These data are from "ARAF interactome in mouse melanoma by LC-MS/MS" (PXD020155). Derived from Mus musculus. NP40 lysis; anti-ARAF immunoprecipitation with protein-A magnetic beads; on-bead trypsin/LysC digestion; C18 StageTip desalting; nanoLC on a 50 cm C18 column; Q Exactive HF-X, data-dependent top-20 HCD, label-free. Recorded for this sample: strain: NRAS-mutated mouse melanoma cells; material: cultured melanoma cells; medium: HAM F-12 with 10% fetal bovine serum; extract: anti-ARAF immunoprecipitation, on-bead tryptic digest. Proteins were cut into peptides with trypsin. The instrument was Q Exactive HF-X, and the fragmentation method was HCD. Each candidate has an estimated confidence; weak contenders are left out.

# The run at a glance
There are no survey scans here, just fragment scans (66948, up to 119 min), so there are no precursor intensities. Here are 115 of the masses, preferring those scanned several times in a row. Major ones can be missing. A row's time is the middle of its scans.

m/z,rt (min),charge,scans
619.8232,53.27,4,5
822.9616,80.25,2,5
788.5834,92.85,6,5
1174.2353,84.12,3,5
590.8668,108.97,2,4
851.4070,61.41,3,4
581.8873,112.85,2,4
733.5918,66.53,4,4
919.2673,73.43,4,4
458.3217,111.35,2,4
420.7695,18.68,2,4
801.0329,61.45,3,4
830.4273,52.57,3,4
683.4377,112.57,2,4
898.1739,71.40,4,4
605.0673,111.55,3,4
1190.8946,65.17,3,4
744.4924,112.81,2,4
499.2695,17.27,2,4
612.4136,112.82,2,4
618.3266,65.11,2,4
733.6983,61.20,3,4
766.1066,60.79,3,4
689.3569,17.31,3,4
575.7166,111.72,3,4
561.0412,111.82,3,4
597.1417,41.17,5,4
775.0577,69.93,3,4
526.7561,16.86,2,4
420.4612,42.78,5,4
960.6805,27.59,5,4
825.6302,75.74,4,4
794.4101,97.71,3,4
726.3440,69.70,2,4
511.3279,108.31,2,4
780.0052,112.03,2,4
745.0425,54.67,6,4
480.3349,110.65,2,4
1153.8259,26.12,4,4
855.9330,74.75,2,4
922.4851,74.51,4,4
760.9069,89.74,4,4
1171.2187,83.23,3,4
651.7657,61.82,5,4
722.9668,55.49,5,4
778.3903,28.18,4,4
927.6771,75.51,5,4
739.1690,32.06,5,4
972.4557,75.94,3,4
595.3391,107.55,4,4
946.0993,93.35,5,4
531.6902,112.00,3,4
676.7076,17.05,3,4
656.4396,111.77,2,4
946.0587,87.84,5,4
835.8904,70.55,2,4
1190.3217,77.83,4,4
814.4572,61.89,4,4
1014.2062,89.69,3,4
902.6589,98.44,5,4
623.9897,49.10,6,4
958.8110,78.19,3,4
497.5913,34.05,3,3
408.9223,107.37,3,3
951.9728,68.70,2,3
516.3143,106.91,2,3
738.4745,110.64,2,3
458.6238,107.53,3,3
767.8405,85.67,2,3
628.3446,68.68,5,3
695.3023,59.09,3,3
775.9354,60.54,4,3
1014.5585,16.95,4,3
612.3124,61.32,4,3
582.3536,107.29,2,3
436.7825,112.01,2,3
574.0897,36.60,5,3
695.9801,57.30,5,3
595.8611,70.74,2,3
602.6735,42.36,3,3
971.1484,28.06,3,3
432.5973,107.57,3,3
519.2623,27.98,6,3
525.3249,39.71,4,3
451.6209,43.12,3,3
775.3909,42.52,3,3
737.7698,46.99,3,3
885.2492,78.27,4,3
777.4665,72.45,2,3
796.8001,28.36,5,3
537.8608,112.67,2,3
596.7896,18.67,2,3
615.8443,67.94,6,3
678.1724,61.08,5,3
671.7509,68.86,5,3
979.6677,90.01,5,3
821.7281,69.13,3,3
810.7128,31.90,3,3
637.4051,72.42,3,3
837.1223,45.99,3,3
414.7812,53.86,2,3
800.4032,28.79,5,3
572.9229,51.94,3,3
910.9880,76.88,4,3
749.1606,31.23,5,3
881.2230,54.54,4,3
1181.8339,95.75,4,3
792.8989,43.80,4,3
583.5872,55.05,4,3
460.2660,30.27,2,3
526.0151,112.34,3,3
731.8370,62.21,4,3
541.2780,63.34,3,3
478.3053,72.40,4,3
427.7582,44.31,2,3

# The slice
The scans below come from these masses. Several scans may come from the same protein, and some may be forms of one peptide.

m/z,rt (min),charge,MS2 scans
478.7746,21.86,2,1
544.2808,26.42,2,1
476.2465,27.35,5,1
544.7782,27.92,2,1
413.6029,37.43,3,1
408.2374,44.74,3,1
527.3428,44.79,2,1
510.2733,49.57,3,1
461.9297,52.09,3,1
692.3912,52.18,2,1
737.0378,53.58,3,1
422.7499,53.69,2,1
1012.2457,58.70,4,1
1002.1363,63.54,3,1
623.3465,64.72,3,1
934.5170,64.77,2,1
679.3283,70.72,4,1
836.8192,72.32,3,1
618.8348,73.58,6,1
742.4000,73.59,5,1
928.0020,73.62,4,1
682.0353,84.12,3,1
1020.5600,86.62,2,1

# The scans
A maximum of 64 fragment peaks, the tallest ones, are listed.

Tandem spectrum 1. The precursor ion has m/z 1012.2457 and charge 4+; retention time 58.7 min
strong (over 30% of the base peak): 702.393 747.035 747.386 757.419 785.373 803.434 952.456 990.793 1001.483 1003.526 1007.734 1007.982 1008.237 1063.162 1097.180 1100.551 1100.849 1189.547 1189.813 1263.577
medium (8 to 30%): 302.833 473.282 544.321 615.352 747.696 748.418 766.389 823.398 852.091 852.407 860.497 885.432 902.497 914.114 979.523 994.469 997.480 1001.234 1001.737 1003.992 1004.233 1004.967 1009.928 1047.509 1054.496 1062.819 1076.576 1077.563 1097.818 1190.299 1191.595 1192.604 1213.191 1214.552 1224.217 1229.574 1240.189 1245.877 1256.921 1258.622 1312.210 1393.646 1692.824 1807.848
Candidate: RTGTIVEERVNRPGWNEEDDISVSDDSELPTSTTLK (prob. 0.90)
Protein: Myotubularin-related protein 13 (Sbf2, E9PXF8)
Ions assigned: 860.497 (y8+); 1076.576 (y10+); 1191.595 (y11+); 1393.646 (y13+); 1692.824 (y16+); 1807.848 (y17+); 1097.180 (y29+++); 1263.577 (y34+++); 757.419 (b7+); 747.035 (b19+++); 785.373 (b20+++); 852.091 (b22+++); 914.114 (b24+++); 952.456 (b25+++); 990.793 (b26+++); 1062.819 (b28+++); 1007.734 (parent-H2O++++); 1007.982 (parent-NH3++++); 1008.237 (parent-NH3++++ isotope); 1063.162 (b28+++ isotope); 1192.604 (y11+ isotope)

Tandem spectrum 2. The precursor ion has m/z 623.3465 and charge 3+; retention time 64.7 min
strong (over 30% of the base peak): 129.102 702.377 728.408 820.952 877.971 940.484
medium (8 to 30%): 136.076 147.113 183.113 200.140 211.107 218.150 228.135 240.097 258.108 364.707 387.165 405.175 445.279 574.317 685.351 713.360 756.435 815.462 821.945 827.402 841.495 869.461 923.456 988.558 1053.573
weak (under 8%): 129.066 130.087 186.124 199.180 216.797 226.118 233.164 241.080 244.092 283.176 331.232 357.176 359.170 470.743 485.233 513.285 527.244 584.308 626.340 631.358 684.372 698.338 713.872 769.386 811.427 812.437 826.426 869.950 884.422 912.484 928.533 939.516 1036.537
Candidate: INEARVQELIQENLAK (prob. 0.99)
Protein: Myotubularin-related protein 13 (Sbf2, E9PXF8)
Ions assigned: 147.113 (y1+); 218.150 (y2+); 331.232 (y3+); 445.279 (y4+); 574.317 (y5+); 702.377 (y6+); 815.462 (y7+); 928.533 (y8+); 756.435 (y13++); 820.952 (y14++); 877.971 (y15++); 228.135 (b2+); 357.176 (b3+); 584.308 (b5+); 940.484 (b8+); 470.743 (b8++); 1053.573 (b9+); 129.102 (y1-H2O+); 130.087 (y1-NH3+); 684.372 (y6-H2O+); 685.351 (y6-NH3+); 812.437 (y14-NH3++); 869.461 (y15-NH3++); 211.107 (b2-NH3+); 923.456 (b8-NH3+); 1036.537 (b9-NH3+); 200.140 (a2+); 912.484 (a8+); 244.092 (NE internal); 485.233 (IQEN internal)
Another precursor seems to contribute: EQFIPPYVPR, 2+, precursor 623.33. Ions: 258.108 (b2+); 405.175 (b3+); 631.358 (y5+); 728.408 (y6+); 841.495 (y7+); 988.558 (y8+)

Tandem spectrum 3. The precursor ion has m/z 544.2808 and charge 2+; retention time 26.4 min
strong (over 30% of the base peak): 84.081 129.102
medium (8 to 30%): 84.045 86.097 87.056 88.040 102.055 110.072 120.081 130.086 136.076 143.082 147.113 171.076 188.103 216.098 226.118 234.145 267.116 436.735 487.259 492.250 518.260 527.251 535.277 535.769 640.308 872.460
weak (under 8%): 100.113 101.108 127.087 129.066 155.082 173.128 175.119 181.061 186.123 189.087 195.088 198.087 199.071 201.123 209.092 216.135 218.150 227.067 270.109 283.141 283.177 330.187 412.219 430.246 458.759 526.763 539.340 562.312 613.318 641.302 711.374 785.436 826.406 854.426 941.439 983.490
Candidate: NTSFRTFSK (prob. 0.99)
Protein: Myotubularin-related protein 13 (Sbf2, E9PXF8)
Ions assigned: 147.113 (y1+); 234.145 (y2+); 785.436 (y6+); 872.460 (y7+); 436.735 (y7++); 487.259 (y8++); 216.098 (b2+); 941.439 (b8+); 129.102 (y1-H2O+); 130.086 (y1-NH3+); 216.135 (y2-H2O+); 198.087 (b2-H2O+); 199.071 (b2-NH3+); 87.056 (a1+); 188.103 (a2+); 535.277 (parent-H2O++); 535.769 (parent-NH3++); 84.081 (immonium K-NH3); 101.108 (immonium K); 120.081 (immonium F)

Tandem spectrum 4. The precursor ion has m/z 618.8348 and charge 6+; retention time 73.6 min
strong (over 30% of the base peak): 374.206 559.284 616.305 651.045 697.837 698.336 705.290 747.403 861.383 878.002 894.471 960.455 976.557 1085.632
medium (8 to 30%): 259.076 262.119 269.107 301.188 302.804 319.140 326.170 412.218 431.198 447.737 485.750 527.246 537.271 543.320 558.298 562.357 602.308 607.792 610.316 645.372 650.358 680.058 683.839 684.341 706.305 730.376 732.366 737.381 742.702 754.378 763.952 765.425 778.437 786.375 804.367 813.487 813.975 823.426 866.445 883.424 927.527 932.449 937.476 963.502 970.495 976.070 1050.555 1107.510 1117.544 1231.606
Candidate: MHTRSPIFFNYLYSPVEVEALKPNVNVSSLKK (prob. 0.90)
Protein: Myotubularin-related protein 13 (Sbf2, E9PXF8)
Ions assigned: 562.357 (y5+); 1085.632 (y10+); 543.320 (y10++); 763.952 (y14++); 813.487 (y15++); 878.002 (y16++); 927.527 (y17++); 976.070 (y18++); 651.045 (y18+++); 680.058 (y19+++); 269.107 (b2+); 823.426 (b7+); 412.218 (b7++); 970.495 (b8+); 485.750 (b8++); 559.284 (b9++); 1231.606 (b10+); 616.305 (b10++); 697.837 (b11++); 754.378 (b12++); 607.792 (b10-NH3++); 262.119 (FN internal); 326.170 (PVE internal); 698.336 (b11++ isotope)

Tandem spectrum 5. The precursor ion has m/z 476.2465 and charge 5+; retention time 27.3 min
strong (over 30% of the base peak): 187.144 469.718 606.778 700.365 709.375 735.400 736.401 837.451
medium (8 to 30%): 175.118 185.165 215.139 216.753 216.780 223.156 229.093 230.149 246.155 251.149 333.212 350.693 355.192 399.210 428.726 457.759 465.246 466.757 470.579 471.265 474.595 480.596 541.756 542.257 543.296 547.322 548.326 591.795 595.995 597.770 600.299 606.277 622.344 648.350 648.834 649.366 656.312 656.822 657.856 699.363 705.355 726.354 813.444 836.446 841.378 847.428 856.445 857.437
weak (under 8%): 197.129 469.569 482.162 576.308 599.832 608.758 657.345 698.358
Candidate: DDNHIPHLKQKLPDGQHQEK (prob. 0.60)
Protein: Myotubularin-related protein 13 (Sbf2, E9PXF8), if the peptide is right
Ions assigned: 726.354 (y6+); 841.378 (y7+); 469.718 (y8++); 482.162 (b4+); 480.596 (b12+++); 709.375 (y12-H2O++)

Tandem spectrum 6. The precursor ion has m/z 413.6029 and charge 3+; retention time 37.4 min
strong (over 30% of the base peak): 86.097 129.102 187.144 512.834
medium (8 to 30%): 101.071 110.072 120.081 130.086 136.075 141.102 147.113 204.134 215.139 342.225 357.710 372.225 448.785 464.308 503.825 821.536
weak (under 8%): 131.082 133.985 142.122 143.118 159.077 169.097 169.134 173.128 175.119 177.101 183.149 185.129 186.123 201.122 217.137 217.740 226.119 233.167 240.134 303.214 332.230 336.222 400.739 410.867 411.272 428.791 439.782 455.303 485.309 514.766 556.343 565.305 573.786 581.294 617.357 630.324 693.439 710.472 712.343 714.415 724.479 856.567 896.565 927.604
Candidate: TLPAALRALKGK (prob. 0.99)
Protein: Myotubularin-related protein 13 (Sbf2, E9PXF8)
Ions assigned: 147.113 (y1+); 204.134 (y2+); 332.230 (y3+); 856.567 (y8+); 428.791 (y8++); 927.604 (y9+); 464.308 (y9++); 512.834 (y10++); 342.225 (y10+++); 215.139 (b2+); 129.102 (y1-H2O+); 130.086 (y1-NH3+); 186.123 (y2-H2O+); 187.144 (a2+); 141.102 (PA-CO internal); 169.097 (PA internal); 185.129 (AL internal); 240.134 (PAA internal); 86.097 (immonium L/I)

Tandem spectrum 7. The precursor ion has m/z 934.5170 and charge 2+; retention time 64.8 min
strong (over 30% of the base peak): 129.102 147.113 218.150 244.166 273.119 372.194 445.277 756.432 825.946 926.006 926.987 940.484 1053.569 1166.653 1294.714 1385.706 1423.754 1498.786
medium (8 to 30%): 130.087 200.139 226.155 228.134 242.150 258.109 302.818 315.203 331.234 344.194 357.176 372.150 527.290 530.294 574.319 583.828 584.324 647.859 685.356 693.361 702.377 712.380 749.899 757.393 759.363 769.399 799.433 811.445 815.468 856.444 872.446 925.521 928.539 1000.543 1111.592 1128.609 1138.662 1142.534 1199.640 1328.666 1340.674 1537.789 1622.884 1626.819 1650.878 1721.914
The same neutral mass as scan 2, at another charge and at about the same time. The peaks in common include scan 2's y2+, y3+, y4+, y5+, y6+, y7+, y8+ and y13++.
Candidate: INEARVQELIQENLAK (prob. 0.99)
Protein: Myotubularin-related protein 13 (Sbf2, E9PXF8)
Ions assigned: 147.113 (y1+); 218.150 (y2+); 331.234 (y3+); 445.277 (y4+); 574.319 (y5+); 702.377 (y6+); 815.468 (y7+); 928.539 (y8+); 756.432 (y13++); 228.134 (b2+); 357.176 (b3+); 811.445 (b7+); 940.484 (b8+); 1053.569 (b9+); 527.290 (b9++); 1166.653 (b10+); 583.828 (b10++); 1294.714 (b11+); 647.859 (b11++); 1423.754 (b12+); 712.380 (b12++); 1537.789 (b13+); 769.399 (b13++); 1650.878 (b14+); 825.946 (b14++); 1721.914 (b15+); 129.102 (y1-H2O+); 130.087 (y1-NH3+); 685.356 (y6-NH3+); 1622.884 (y14-H2O+); 200.139 (a2+); 1138.662 (a10+); 926.006 (parent-NH3++); 242.150 (IQ internal); 258.109 (QE internal); 372.150 (QEN internal); 584.324 (b10++ isotope)

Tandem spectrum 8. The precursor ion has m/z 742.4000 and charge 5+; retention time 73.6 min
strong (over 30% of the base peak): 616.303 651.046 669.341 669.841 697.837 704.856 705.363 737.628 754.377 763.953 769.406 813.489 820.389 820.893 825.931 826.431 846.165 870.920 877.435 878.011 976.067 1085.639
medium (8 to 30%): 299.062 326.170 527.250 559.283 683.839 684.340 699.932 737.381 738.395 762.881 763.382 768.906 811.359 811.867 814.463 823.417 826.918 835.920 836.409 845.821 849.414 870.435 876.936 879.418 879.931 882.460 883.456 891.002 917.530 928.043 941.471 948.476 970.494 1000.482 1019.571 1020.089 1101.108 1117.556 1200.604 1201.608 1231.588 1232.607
Same neutral mass as scan 4, at another charge and at about the same time. Recurring here: scan 4's b11++, b12++, y10+, y14++, y15++, y16++, y18++ and y18+++.
Candidate: MHTRSPIFFNYLYSPVEVEALKPNVNVSSLKK (prob. 0.90)
Protein: Myotubularin-related protein 13 (Sbf2, E9PXF8)
Ions assigned: 1085.639 (y10+); 763.953 (y14++); 813.489 (y15++); 878.011 (y16++); 976.067 (y18++); 651.046 (y18+++); 1019.571 (y19++); 1101.108 (y20++); 823.417 (b7+); 970.494 (b8+); 1117.556 (b9+); 559.283 (b9++); 1231.588 (b10+); 616.303 (b10++); 697.837 (b11++); 754.377 (b12++); 835.920 (b13++); 879.418 (b14++); 826.918 (b13-H2O++); 870.435 (b14-H2O++); 870.920 (b14-NH3++); 326.170 (PVE internal); 527.250 (YLYS internal)

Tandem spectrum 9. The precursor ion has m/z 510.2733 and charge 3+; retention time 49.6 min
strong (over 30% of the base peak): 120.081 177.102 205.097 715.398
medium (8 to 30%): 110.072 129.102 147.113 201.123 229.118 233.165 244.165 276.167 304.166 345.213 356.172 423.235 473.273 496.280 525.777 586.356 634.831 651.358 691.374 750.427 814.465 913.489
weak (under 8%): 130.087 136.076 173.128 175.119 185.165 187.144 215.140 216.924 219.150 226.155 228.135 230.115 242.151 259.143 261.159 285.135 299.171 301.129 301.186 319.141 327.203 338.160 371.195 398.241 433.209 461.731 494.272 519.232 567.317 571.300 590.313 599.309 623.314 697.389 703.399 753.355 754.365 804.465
Candidate: FLAFHYVSNRFK (prob. 0.99)
Protein: Myotubularin-related protein 13 (Sbf2, E9PXF8)
Ions assigned: 147.113 (y1+); 651.358 (y5+); 750.427 (y6+); 913.489 (y7+); 525.777 (y8++); 599.309 (y9++); 634.831 (y10++); 691.374 (y11++); 261.159 (b2+); 129.102 (y1-H2O+); 130.087 (y1-NH3+); 233.165 (a2+); 356.172 (AFH internal); 519.232 (AFHY internal); 110.072 (immonium H); 120.081 (immonium F); 136.076 (immonium Y)
Another precursor seems to contribute: GFVEIQTPK, 2+, precursor 509.78. Ions: 205.097 (b2+); 244.165 (y2+); 304.166 (b3+); 345.213 (y3+); 433.209 (b4+); 473.273 (y4+); 586.356 (y5+); 715.398 (y6+); 814.465 (y7+)

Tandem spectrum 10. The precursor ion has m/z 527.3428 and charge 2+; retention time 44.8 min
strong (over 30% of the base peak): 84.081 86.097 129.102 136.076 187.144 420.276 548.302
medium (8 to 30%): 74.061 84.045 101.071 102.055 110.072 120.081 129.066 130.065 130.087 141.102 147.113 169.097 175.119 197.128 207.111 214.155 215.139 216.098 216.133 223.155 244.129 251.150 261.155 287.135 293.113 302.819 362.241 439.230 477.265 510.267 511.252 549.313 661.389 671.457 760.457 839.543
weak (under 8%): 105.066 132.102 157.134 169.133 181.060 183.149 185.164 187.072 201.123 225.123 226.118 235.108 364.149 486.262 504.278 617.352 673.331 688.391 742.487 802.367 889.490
Relative to scan 6, this peptide measures about 185.12 Da lighter. Recurring here: that scan's b2+ and y1+. Shifted by that mass, divided by the ion's charge: that scan's y8+ to 671.457 (y6+ here), y9+ to 742.487 (y7+ here), y10++ to 420.276 (y8++ here).
Candidate: TLPAALRALK (prob. 0.90)
Protein: Myotubularin-related protein 13 (Sbf2, E9PXF8)
Ions assigned: 147.113 (y1+); 671.457 (y6+); 742.487 (y7+); 839.543 (y8+); 420.276 (y8++); 215.139 (b2+); 129.102 (y1-H2O+); 130.087 (y1-NH3+); 197.128 (b2-H2O+); 74.061 (a1+); 187.144 (a2+); 84.081 (immonium K-NH3); 86.097 (immonium L/I)
Another precursor seems to contribute: QISQAYEVLADSKK, 3+, precursor 527.28. Ions: 362.241 (y3+); 477.265 (y4+); 548.302 (y5+); 661.389 (y6+); 760.457 (y7+)

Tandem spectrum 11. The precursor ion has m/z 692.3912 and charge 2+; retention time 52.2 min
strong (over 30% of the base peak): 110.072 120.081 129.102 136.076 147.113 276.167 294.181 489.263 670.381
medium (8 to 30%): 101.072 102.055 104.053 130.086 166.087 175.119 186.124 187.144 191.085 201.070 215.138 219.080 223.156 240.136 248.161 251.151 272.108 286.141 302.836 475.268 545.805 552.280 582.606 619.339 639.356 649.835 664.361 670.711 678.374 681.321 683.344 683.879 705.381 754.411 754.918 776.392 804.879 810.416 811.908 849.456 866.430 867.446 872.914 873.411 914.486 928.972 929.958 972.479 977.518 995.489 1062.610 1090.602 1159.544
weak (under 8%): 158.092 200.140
Candidate: HIRELAEQLFK (prob. 0.98)
Protein: Myotubularin-related protein 13 (Sbf2, E9PXF8)
Ions assigned: 147.113 (y1+); 294.181 (y2+); 664.361 (y5+); 251.151 (b2+); 849.456 (b7+); 977.518 (b8+); 489.263 (b8++); 1090.602 (b9+); 545.805 (b9++); 619.339 (b10++); 129.102 (y1-H2O+); 130.086 (y1-NH3+); 223.156 (a2+); 1062.610 (a9+); 683.879 (parent-NH3++); 101.072 (immonium Q); 102.055 (immonium E); 110.072 (immonium H); 120.081 (immonium F)

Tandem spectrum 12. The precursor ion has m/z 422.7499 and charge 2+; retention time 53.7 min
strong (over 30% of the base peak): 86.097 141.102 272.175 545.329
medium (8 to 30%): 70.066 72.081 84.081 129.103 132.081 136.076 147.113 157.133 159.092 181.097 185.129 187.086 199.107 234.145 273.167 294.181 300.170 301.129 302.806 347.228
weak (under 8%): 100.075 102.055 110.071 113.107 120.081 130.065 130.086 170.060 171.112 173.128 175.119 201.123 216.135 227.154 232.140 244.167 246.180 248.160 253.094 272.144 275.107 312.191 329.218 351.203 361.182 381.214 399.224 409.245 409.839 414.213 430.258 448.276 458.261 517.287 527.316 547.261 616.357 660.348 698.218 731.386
Candidate: LWPTLSK (prob. 0.98)
Protein: Myotubularin-related protein 13 (Sbf2, E9PXF8)
Ions assigned: 147.113 (y1+); 234.145 (y2+); 347.228 (y3+); 448.276 (y4+); 545.329 (y5+); 273.167 (y5++); 300.170 (b2+); 129.103 (y1-H2O+); 130.086 (y1-NH3+); 216.135 (y2-H2O+); 329.218 (y3-H2O+); 527.316 (y5-H2O+); 272.175 (a2+); 171.112 (PT-CO internal); 173.128 (LS-CO internal); 181.097 (PT-H2O internal); 199.107 (PT internal); 201.123 (LS internal); 294.181 (PTL-H2O internal); 312.191 (PTL internal); 399.224 (PTLS internal); 70.066 (immonium P); 84.081 (immonium K-NH3); 86.097 (immonium L/I); 159.092 (immonium W)

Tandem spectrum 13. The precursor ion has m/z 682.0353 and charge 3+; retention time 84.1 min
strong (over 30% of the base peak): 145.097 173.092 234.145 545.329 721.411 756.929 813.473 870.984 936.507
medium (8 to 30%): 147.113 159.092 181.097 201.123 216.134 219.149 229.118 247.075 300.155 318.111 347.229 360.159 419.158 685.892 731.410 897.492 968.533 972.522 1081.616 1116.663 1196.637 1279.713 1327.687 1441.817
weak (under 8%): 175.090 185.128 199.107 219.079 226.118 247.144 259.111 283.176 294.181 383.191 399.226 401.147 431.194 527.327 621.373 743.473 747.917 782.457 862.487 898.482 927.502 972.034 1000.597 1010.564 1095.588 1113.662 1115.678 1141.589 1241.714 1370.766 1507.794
Against scan 12, this peptide measures about 1199.60 Da heavier. The peaks in common include that scan's y1+, y2+, y3+ and y5+.
Candidate: TAMDLAAEQLRLWPTLSK (prob. 0.99)
Protein: Myotubularin-related protein 13 (Sbf2, E9PXF8)
Ions assigned: 147.113 (y1+); 234.145 (y2+); 347.229 (y3+); 545.329 (y5+); 731.410 (y6+); 1000.597 (y8+); 621.373 (y10++); 1370.766 (y11+); 685.892 (y11++); 1441.817 (y12+); 721.411 (y12++); 756.929 (y13++); 813.473 (y14++); 870.984 (y15++); 936.507 (y16++); 173.092 (b2+); 419.158 (b4+); 216.134 (y2-H2O+); 747.917 (y13-H2O++); 927.502 (y16-H2O++); 401.147 (b4-H2O+); 145.097 (a2+); 181.097 (PT-H2O internal); 185.128 (LA internal); 199.107 (PT internal); 201.123 (LS internal); 219.079 (MD-CO internal); 229.118 (DL internal); 247.075 (MD internal); 300.155 (DLA internal); 318.111 (AMD internal); 360.159 (MDL internal); 399.226 (PTLS internal); 431.194 (AMDL internal); 159.092 (immonium W)

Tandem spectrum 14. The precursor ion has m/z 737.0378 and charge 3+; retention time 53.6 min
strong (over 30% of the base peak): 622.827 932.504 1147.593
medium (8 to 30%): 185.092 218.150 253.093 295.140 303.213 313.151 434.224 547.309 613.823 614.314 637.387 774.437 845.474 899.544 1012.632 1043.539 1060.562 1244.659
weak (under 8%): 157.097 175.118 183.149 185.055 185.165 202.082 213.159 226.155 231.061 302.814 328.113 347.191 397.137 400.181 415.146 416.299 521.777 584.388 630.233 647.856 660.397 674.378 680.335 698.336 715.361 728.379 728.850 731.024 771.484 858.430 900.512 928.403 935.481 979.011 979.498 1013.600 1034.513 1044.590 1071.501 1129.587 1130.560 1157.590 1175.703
Candidate: DHSASFSNSTYLQNQLLKR (prob. 0.90)
Protein: Myotubularin-related protein 13 (Sbf2, E9PXF8)
Ions assigned: 175.118 (y1+); 303.213 (y2+); 416.299 (y3+); 771.484 (y6+); 899.544 (y7+); 1012.632 (y8+); 1175.703 (y9+); 935.481 (y16++); 979.011 (y17++); 253.093 (b2+); 731.024 (parent-H2O+++)

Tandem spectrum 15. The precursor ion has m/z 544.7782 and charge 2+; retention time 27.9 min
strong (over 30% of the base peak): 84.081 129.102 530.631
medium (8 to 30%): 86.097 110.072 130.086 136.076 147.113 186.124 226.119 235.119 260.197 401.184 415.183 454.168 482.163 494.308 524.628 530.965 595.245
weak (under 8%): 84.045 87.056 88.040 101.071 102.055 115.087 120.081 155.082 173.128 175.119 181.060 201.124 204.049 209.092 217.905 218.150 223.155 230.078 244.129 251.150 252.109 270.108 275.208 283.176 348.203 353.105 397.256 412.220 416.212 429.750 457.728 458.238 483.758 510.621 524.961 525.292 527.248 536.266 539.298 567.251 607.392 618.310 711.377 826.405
Candidate: DDNHIPHLK (prob. 0.99)
Protein: Myotubularin-related protein 13 (Sbf2, E9PXF8)
Ions assigned: 147.113 (y1+); 260.197 (y2+); 397.256 (y3+); 494.308 (y4+); 607.392 (y5+); 429.750 (y7++); 482.163 (b4+); 595.245 (b5+); 415.183 (b7++); 129.102 (y1-H2O+); 130.086 (y1-NH3+); 88.040 (a1+); 454.168 (a4+); 567.251 (a5+); 536.266 (parent-NH3++); 348.203 (HIP internal); 84.081 (immonium K-NH3); 86.097 (immonium L/I); 87.056 (immonium N); 110.072 (immonium H)

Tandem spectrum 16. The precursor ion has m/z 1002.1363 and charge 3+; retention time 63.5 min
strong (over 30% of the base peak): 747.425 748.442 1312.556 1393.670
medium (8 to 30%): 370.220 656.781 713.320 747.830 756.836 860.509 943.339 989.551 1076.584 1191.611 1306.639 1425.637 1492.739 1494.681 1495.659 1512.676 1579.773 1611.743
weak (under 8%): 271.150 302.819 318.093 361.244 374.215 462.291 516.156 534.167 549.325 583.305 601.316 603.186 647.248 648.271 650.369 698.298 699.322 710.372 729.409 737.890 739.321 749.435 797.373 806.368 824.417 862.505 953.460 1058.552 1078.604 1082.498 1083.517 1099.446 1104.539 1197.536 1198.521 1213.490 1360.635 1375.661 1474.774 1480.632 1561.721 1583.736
Relative to scan 1, this peptide measures about 1041.57 Da lighter. The peaks in common include scan 1's y8+, y10+, y11+ and y13+.
Candidate: VNRPGWNEEDDISVSDDSELPTSTTLK (prob. 0.99)
Protein: Myotubularin-related protein 13 (Sbf2, E9PXF8)
Ions assigned: 361.244 (y3+); 462.291 (y4+); 549.325 (y5+); 650.369 (y6+); 747.425 (y7+); 374.215 (y7++); 860.509 (y8+); 989.551 (y9+); 1076.584 (y10+); 1191.611 (y11+); 1306.639 (y12+); 1393.670 (y13+); 1492.739 (y14+); 1579.773 (y15+); 370.220 (b3+); 710.372 (b6+); 824.417 (b7+); 953.460 (b8+); 1082.498 (b9+); 1197.536 (b10+); 1312.556 (b11+); 656.781 (b11++); 1425.637 (b12+); 713.320 (b12++); 1512.676 (b13+); 756.836 (b13++); 1611.743 (b14+); 806.368 (b14++); 729.409 (y7-H2O+); 1375.661 (y13-H2O+); 648.271 (b11-NH3++); 1495.659 (b13-NH3+); 747.830 (b13-H2O++); 797.373 (b14-H2O++); 1583.736 (a14+); 271.150 (NR internal); 318.093 (SDD internal); 601.316 (PTSTTL internal)

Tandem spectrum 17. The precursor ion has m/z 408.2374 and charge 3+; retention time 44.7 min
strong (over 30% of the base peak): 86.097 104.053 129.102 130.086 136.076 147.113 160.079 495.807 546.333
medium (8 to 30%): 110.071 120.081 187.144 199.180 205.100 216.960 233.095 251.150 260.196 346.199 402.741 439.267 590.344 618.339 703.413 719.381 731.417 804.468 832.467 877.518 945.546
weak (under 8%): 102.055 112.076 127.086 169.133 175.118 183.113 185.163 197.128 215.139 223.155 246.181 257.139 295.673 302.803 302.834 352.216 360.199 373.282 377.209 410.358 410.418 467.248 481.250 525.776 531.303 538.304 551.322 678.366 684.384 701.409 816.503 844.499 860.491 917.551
Candidate: MTIGRQYLLK (prob. 0.99)
Protein: Myotubularin-related protein 13 (Sbf2, E9PXF8)
Ions assigned: 147.113 (y1+); 260.196 (y2+); 373.282 (y3+); 187.144 (y3++); 877.518 (y7+); 439.267 (y7++); 495.807 (y8++); 546.333 (y9++); 233.095 (b2+); 129.102 (y1-H2O+); 130.086 (y1-NH3+); 860.491 (y7-NH3+); 205.100 (a2+); 197.128 (TI-H2O internal); 215.139 (TI internal); 86.097 (immonium L/I); 104.053 (immonium M); 136.076 (immonium Y)

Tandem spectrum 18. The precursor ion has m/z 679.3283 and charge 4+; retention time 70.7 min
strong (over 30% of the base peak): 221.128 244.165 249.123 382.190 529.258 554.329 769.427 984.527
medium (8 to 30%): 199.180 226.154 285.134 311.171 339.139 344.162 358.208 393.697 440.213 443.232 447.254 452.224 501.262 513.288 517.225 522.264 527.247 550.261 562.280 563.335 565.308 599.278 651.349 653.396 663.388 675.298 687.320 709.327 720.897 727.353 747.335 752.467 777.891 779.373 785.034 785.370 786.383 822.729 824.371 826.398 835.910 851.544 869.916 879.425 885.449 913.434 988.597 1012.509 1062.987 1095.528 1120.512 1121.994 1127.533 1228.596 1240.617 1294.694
Candidate: TFLLDSDYERLEHGTLFDDKGDK (prob. 0.90)
Protein: Myotubularin-related protein 13 (Sbf2, E9PXF8)
Ions assigned: 447.254 (y4+); 562.280 (y5+); 824.371 (y7+); 1095.528 (y10+); 1062.987 (y18++); 1120.512 (y19++); 747.335 (y19+++); 785.034 (y20+++); 822.729 (y21+++); 249.123 (b2+); 221.128 (a2+); 785.370 (y20+++ isotope)
Another precursor seems to contribute: IMHFPTWVDLKGEDSVPDTVHHVVVPVNPK, 5+, precursor 679.35. Ions: 244.165 (y2+); 358.208 (y3+); 382.190 (b3+); 529.258 (b4+); 554.329 (y5+); 653.396 (y6+); 727.353 (b6+); 752.467 (y7+); 913.434 (b7+); 1012.509 (b8+); 1127.533 (b9+); 1240.617 (b10+)

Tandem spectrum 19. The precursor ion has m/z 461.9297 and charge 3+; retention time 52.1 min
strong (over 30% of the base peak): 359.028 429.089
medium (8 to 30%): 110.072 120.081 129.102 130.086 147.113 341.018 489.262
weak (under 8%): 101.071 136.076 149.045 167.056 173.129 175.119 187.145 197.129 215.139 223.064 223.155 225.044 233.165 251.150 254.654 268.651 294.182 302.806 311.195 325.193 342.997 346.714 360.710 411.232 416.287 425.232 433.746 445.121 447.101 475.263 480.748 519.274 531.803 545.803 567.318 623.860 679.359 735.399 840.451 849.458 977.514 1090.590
The same neutral mass as scan 11, in a different charge state and at about the same time. The peaks in common include scan 11's b2+, b7+, b8+, b8++, b9+, b9++, y1+ and y2+.
Candidate: HIRELAEQLFK (prob. 0.95)
Protein: Myotubularin-related protein 13 (Sbf2, E9PXF8)
Ions assigned: 147.113 (y1+); 294.182 (y2+); 735.399 (y6+); 567.318 (y9++); 623.860 (y10++); 251.150 (b2+); 268.651 (b4++); 325.193 (b5++); 360.710 (b6++); 849.458 (b7+); 425.232 (b7++); 977.514 (b8+); 489.262 (b8++); 1090.590 (b9+); 545.803 (b9++); 129.102 (y1-H2O+); 130.086 (y1-NH3+); 480.748 (b8-NH3++); 223.155 (a2+); 101.071 (immonium Q); 110.072 (immonium H); 120.081 (immonium F)

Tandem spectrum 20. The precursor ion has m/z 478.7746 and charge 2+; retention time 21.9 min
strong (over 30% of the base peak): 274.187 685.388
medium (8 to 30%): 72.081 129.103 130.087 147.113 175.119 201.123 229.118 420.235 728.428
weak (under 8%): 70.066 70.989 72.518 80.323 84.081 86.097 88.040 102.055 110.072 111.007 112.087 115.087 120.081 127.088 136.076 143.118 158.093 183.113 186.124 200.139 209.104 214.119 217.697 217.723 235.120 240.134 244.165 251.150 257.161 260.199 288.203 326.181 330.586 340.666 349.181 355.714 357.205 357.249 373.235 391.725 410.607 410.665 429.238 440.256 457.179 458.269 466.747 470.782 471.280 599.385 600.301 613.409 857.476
Candidate: VEEKNPLK (prob. 0.99)
Protein: Myotubularin-related protein 13 (Sbf2, E9PXF8)
Ions assigned: 147.113 (y1+); 260.199 (y2+); 357.249 (y3+); 599.385 (y5+); 728.428 (y6+); 857.476 (y7+); 429.238 (y7++); 229.118 (b2+); 600.301 (b5+); 349.181 (b6++); 129.103 (y1-H2O+); 130.087 (y1-NH3+); 355.714 (y6-H2O++); 420.235 (y7-H2O++); 235.120 (b4-NH3++); 340.666 (b6-NH3++); 201.123 (a2+); 70.066 (immonium P); 72.081 (immonium V); 84.081 (immonium K-NH3); 86.097 (immonium L/I); 102.055 (immonium E)

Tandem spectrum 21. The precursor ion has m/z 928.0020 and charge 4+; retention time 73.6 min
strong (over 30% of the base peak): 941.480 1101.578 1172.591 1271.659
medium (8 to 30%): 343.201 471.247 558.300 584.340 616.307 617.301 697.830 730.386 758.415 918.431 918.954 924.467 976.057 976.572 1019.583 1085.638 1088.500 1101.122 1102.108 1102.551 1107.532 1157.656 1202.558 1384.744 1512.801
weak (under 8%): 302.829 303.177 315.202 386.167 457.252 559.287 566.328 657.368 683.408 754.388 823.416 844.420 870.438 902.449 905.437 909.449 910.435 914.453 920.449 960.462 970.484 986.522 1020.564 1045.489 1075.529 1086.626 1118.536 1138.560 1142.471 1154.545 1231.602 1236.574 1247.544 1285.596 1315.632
Candidate: MHTRSPIFFNYLYSPVEVEALKPNVNVSSLKK at M+1 (prob. 0.90)
Protein: Myotubularin-related protein 13 (Sbf2, E9PXF8)
Ions assigned: 1085.638 (y10+); 976.057 (y18++); 1019.583 (y19++); 1101.122 (y20++); 1157.656 (y21++); 823.416 (b7+); 970.484 (b8+); 559.287 (b9++); 1231.602 (b10+); 616.307 (b10++); 697.830 (b11++); 754.388 (b12++); 870.438 (b14-H2O++); 918.954 (b15-H2O++)

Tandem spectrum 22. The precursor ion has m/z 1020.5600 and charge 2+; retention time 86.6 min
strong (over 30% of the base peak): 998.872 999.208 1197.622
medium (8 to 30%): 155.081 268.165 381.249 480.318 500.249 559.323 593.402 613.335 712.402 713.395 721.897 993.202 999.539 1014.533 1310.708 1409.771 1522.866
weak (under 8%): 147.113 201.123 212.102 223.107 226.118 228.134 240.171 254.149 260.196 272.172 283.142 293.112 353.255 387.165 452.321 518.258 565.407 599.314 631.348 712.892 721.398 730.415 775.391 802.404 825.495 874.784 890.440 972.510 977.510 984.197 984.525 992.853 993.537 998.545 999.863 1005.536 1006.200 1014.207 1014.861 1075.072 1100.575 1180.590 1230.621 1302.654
Candidate: SYPGLLVIPQAVQDSSLPR (prob. 0.99)
Protein: Myotubularin-related protein 13 (Sbf2, E9PXF8)
Ions assigned: 272.172 (y2+); 559.323 (y5+); 802.404 (y7+); 972.510 (y9+); 1100.575 (y10+); 1197.622 (y11+); 599.314 (y11++); 1310.708 (y12+); 1409.771 (y13+); 1522.866 (y14+); 518.258 (b5+); 631.348 (b6+); 730.415 (b7+); 1180.590 (y11-NH3+); 387.165 (b4-H2O+); 500.249 (b5-H2O+); 613.335 (b6-H2O+); 712.402 (b7-H2O+); 825.495 (b8-H2O+); 223.107 (a2+); 155.081 (PG internal); 201.123 (SL internal); 226.118 (PQ internal); 228.134 (VQ internal); 268.165 (PGL internal); 381.249 (PGLL internal); 480.318 (PGLLV internal); 593.402 (PGLLVI internal)

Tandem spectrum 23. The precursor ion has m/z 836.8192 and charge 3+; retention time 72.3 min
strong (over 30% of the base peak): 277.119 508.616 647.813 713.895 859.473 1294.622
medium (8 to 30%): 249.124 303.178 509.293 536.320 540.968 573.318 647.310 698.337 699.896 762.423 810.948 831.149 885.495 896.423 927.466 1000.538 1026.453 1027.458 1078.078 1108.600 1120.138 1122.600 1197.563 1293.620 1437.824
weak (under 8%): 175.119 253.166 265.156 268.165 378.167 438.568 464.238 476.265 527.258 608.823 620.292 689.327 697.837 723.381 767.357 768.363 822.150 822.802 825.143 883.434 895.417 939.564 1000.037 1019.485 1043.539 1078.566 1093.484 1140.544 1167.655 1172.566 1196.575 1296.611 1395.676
Candidate: LRGSSTLTVRPALALSPGVWASLR (prob. 0.60)
Protein: a variant or close relative of Myotubularin-related protein 13 (Sbf2, E9PXF8), if the peptide is right
Ions assigned: 175.119 (y1+); 885.495 (y8+); 1437.824 (y14+); 1120.138 (y22++); 536.320 (b10++); 1167.655 (b23++); 253.166 (b2-NH3+); 831.149 (parent-NH3+++)
Another precursor seems to contribute: FETPGIMQFTNEEK, 2+, precursor 835.89. Ions: 277.119 (b2+); 378.167 (b3+); 620.292 (y5+); 767.357 (y6+); 895.417 (y7+); 1026.453 (y8+); 1293.620 (y11+)

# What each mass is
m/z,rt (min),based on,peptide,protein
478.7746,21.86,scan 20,VEEKNPLK,Sbf2
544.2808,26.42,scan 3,NTSFRTFSK,Sbf2
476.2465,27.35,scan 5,DDNHIPHLKQKLPDGQHQEK (uncertain),"Sbf2, if the peptide is right"
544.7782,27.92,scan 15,DDNHIPHLK,Sbf2
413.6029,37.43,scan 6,TLPAALRALKGK,Sbf2
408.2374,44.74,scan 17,MTIGRQYLLK,Sbf2
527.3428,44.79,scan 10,TLPAALRALK,Sbf2
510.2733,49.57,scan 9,FLAFHYVSNRFK,Sbf2
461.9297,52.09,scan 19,HIRELAEQLFK,Sbf2
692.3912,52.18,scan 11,HIRELAEQLFK,Sbf2
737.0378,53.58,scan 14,DHSASFSNSTYLQNQLLKR,Sbf2
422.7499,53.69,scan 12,LWPTLSK,Sbf2
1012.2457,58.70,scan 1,RTGTIVEERVNRPGWNEEDDISVSDDSELPTSTTLK,Sbf2
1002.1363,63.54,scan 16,VNRPGWNEEDDISVSDDSELPTSTTLK,Sbf2
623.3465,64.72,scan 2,INEARVQELIQENLAK,Sbf2
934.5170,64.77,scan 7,INEARVQELIQENLAK,Sbf2
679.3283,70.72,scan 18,TFLLDSDYERLEHGTLFDDKGDK,Sbf2
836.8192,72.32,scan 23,LRGSSTLTVRPALALSPGVWASLR (uncertain),"a variant or close relative of Sbf2, if the peptide is right"
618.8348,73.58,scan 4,MHTRSPIFFNYLYSPVEVEALKPNVNVSSLKK,Sbf2
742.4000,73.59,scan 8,MHTRSPIFFNYLYSPVEVEALKPNVNVSSLKK,Sbf2
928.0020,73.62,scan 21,MHTRSPIFFNYLYSPVEVEALKPNVNVSSLKK at M+1,Sbf2
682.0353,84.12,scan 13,TAMDLAAEQLRLWPTLSK,Sbf2
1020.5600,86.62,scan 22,SYPGLLVIPQAVQDSSLPR,Sbf2

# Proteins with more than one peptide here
- Scans 1, 2, 3, 4, 6, 7, 8, 9, 10, 11, 12, 13, 14, 15, 16, 17, 18, 19, 20, 21 and 22: 17 peptides of Myotubularin-related protein 13 (Sbf2, E9PXF8). These scans cover residues 443-450, 454-464, 496-511, 571-582, 690-698, 710-727, 1031-1039, 1051-1060, 1062-1097, 1150-1168, 1317-1335, 1522-1556 and 1571-1602 of its 1872 residues. Scans 5 and 23 may belong here too.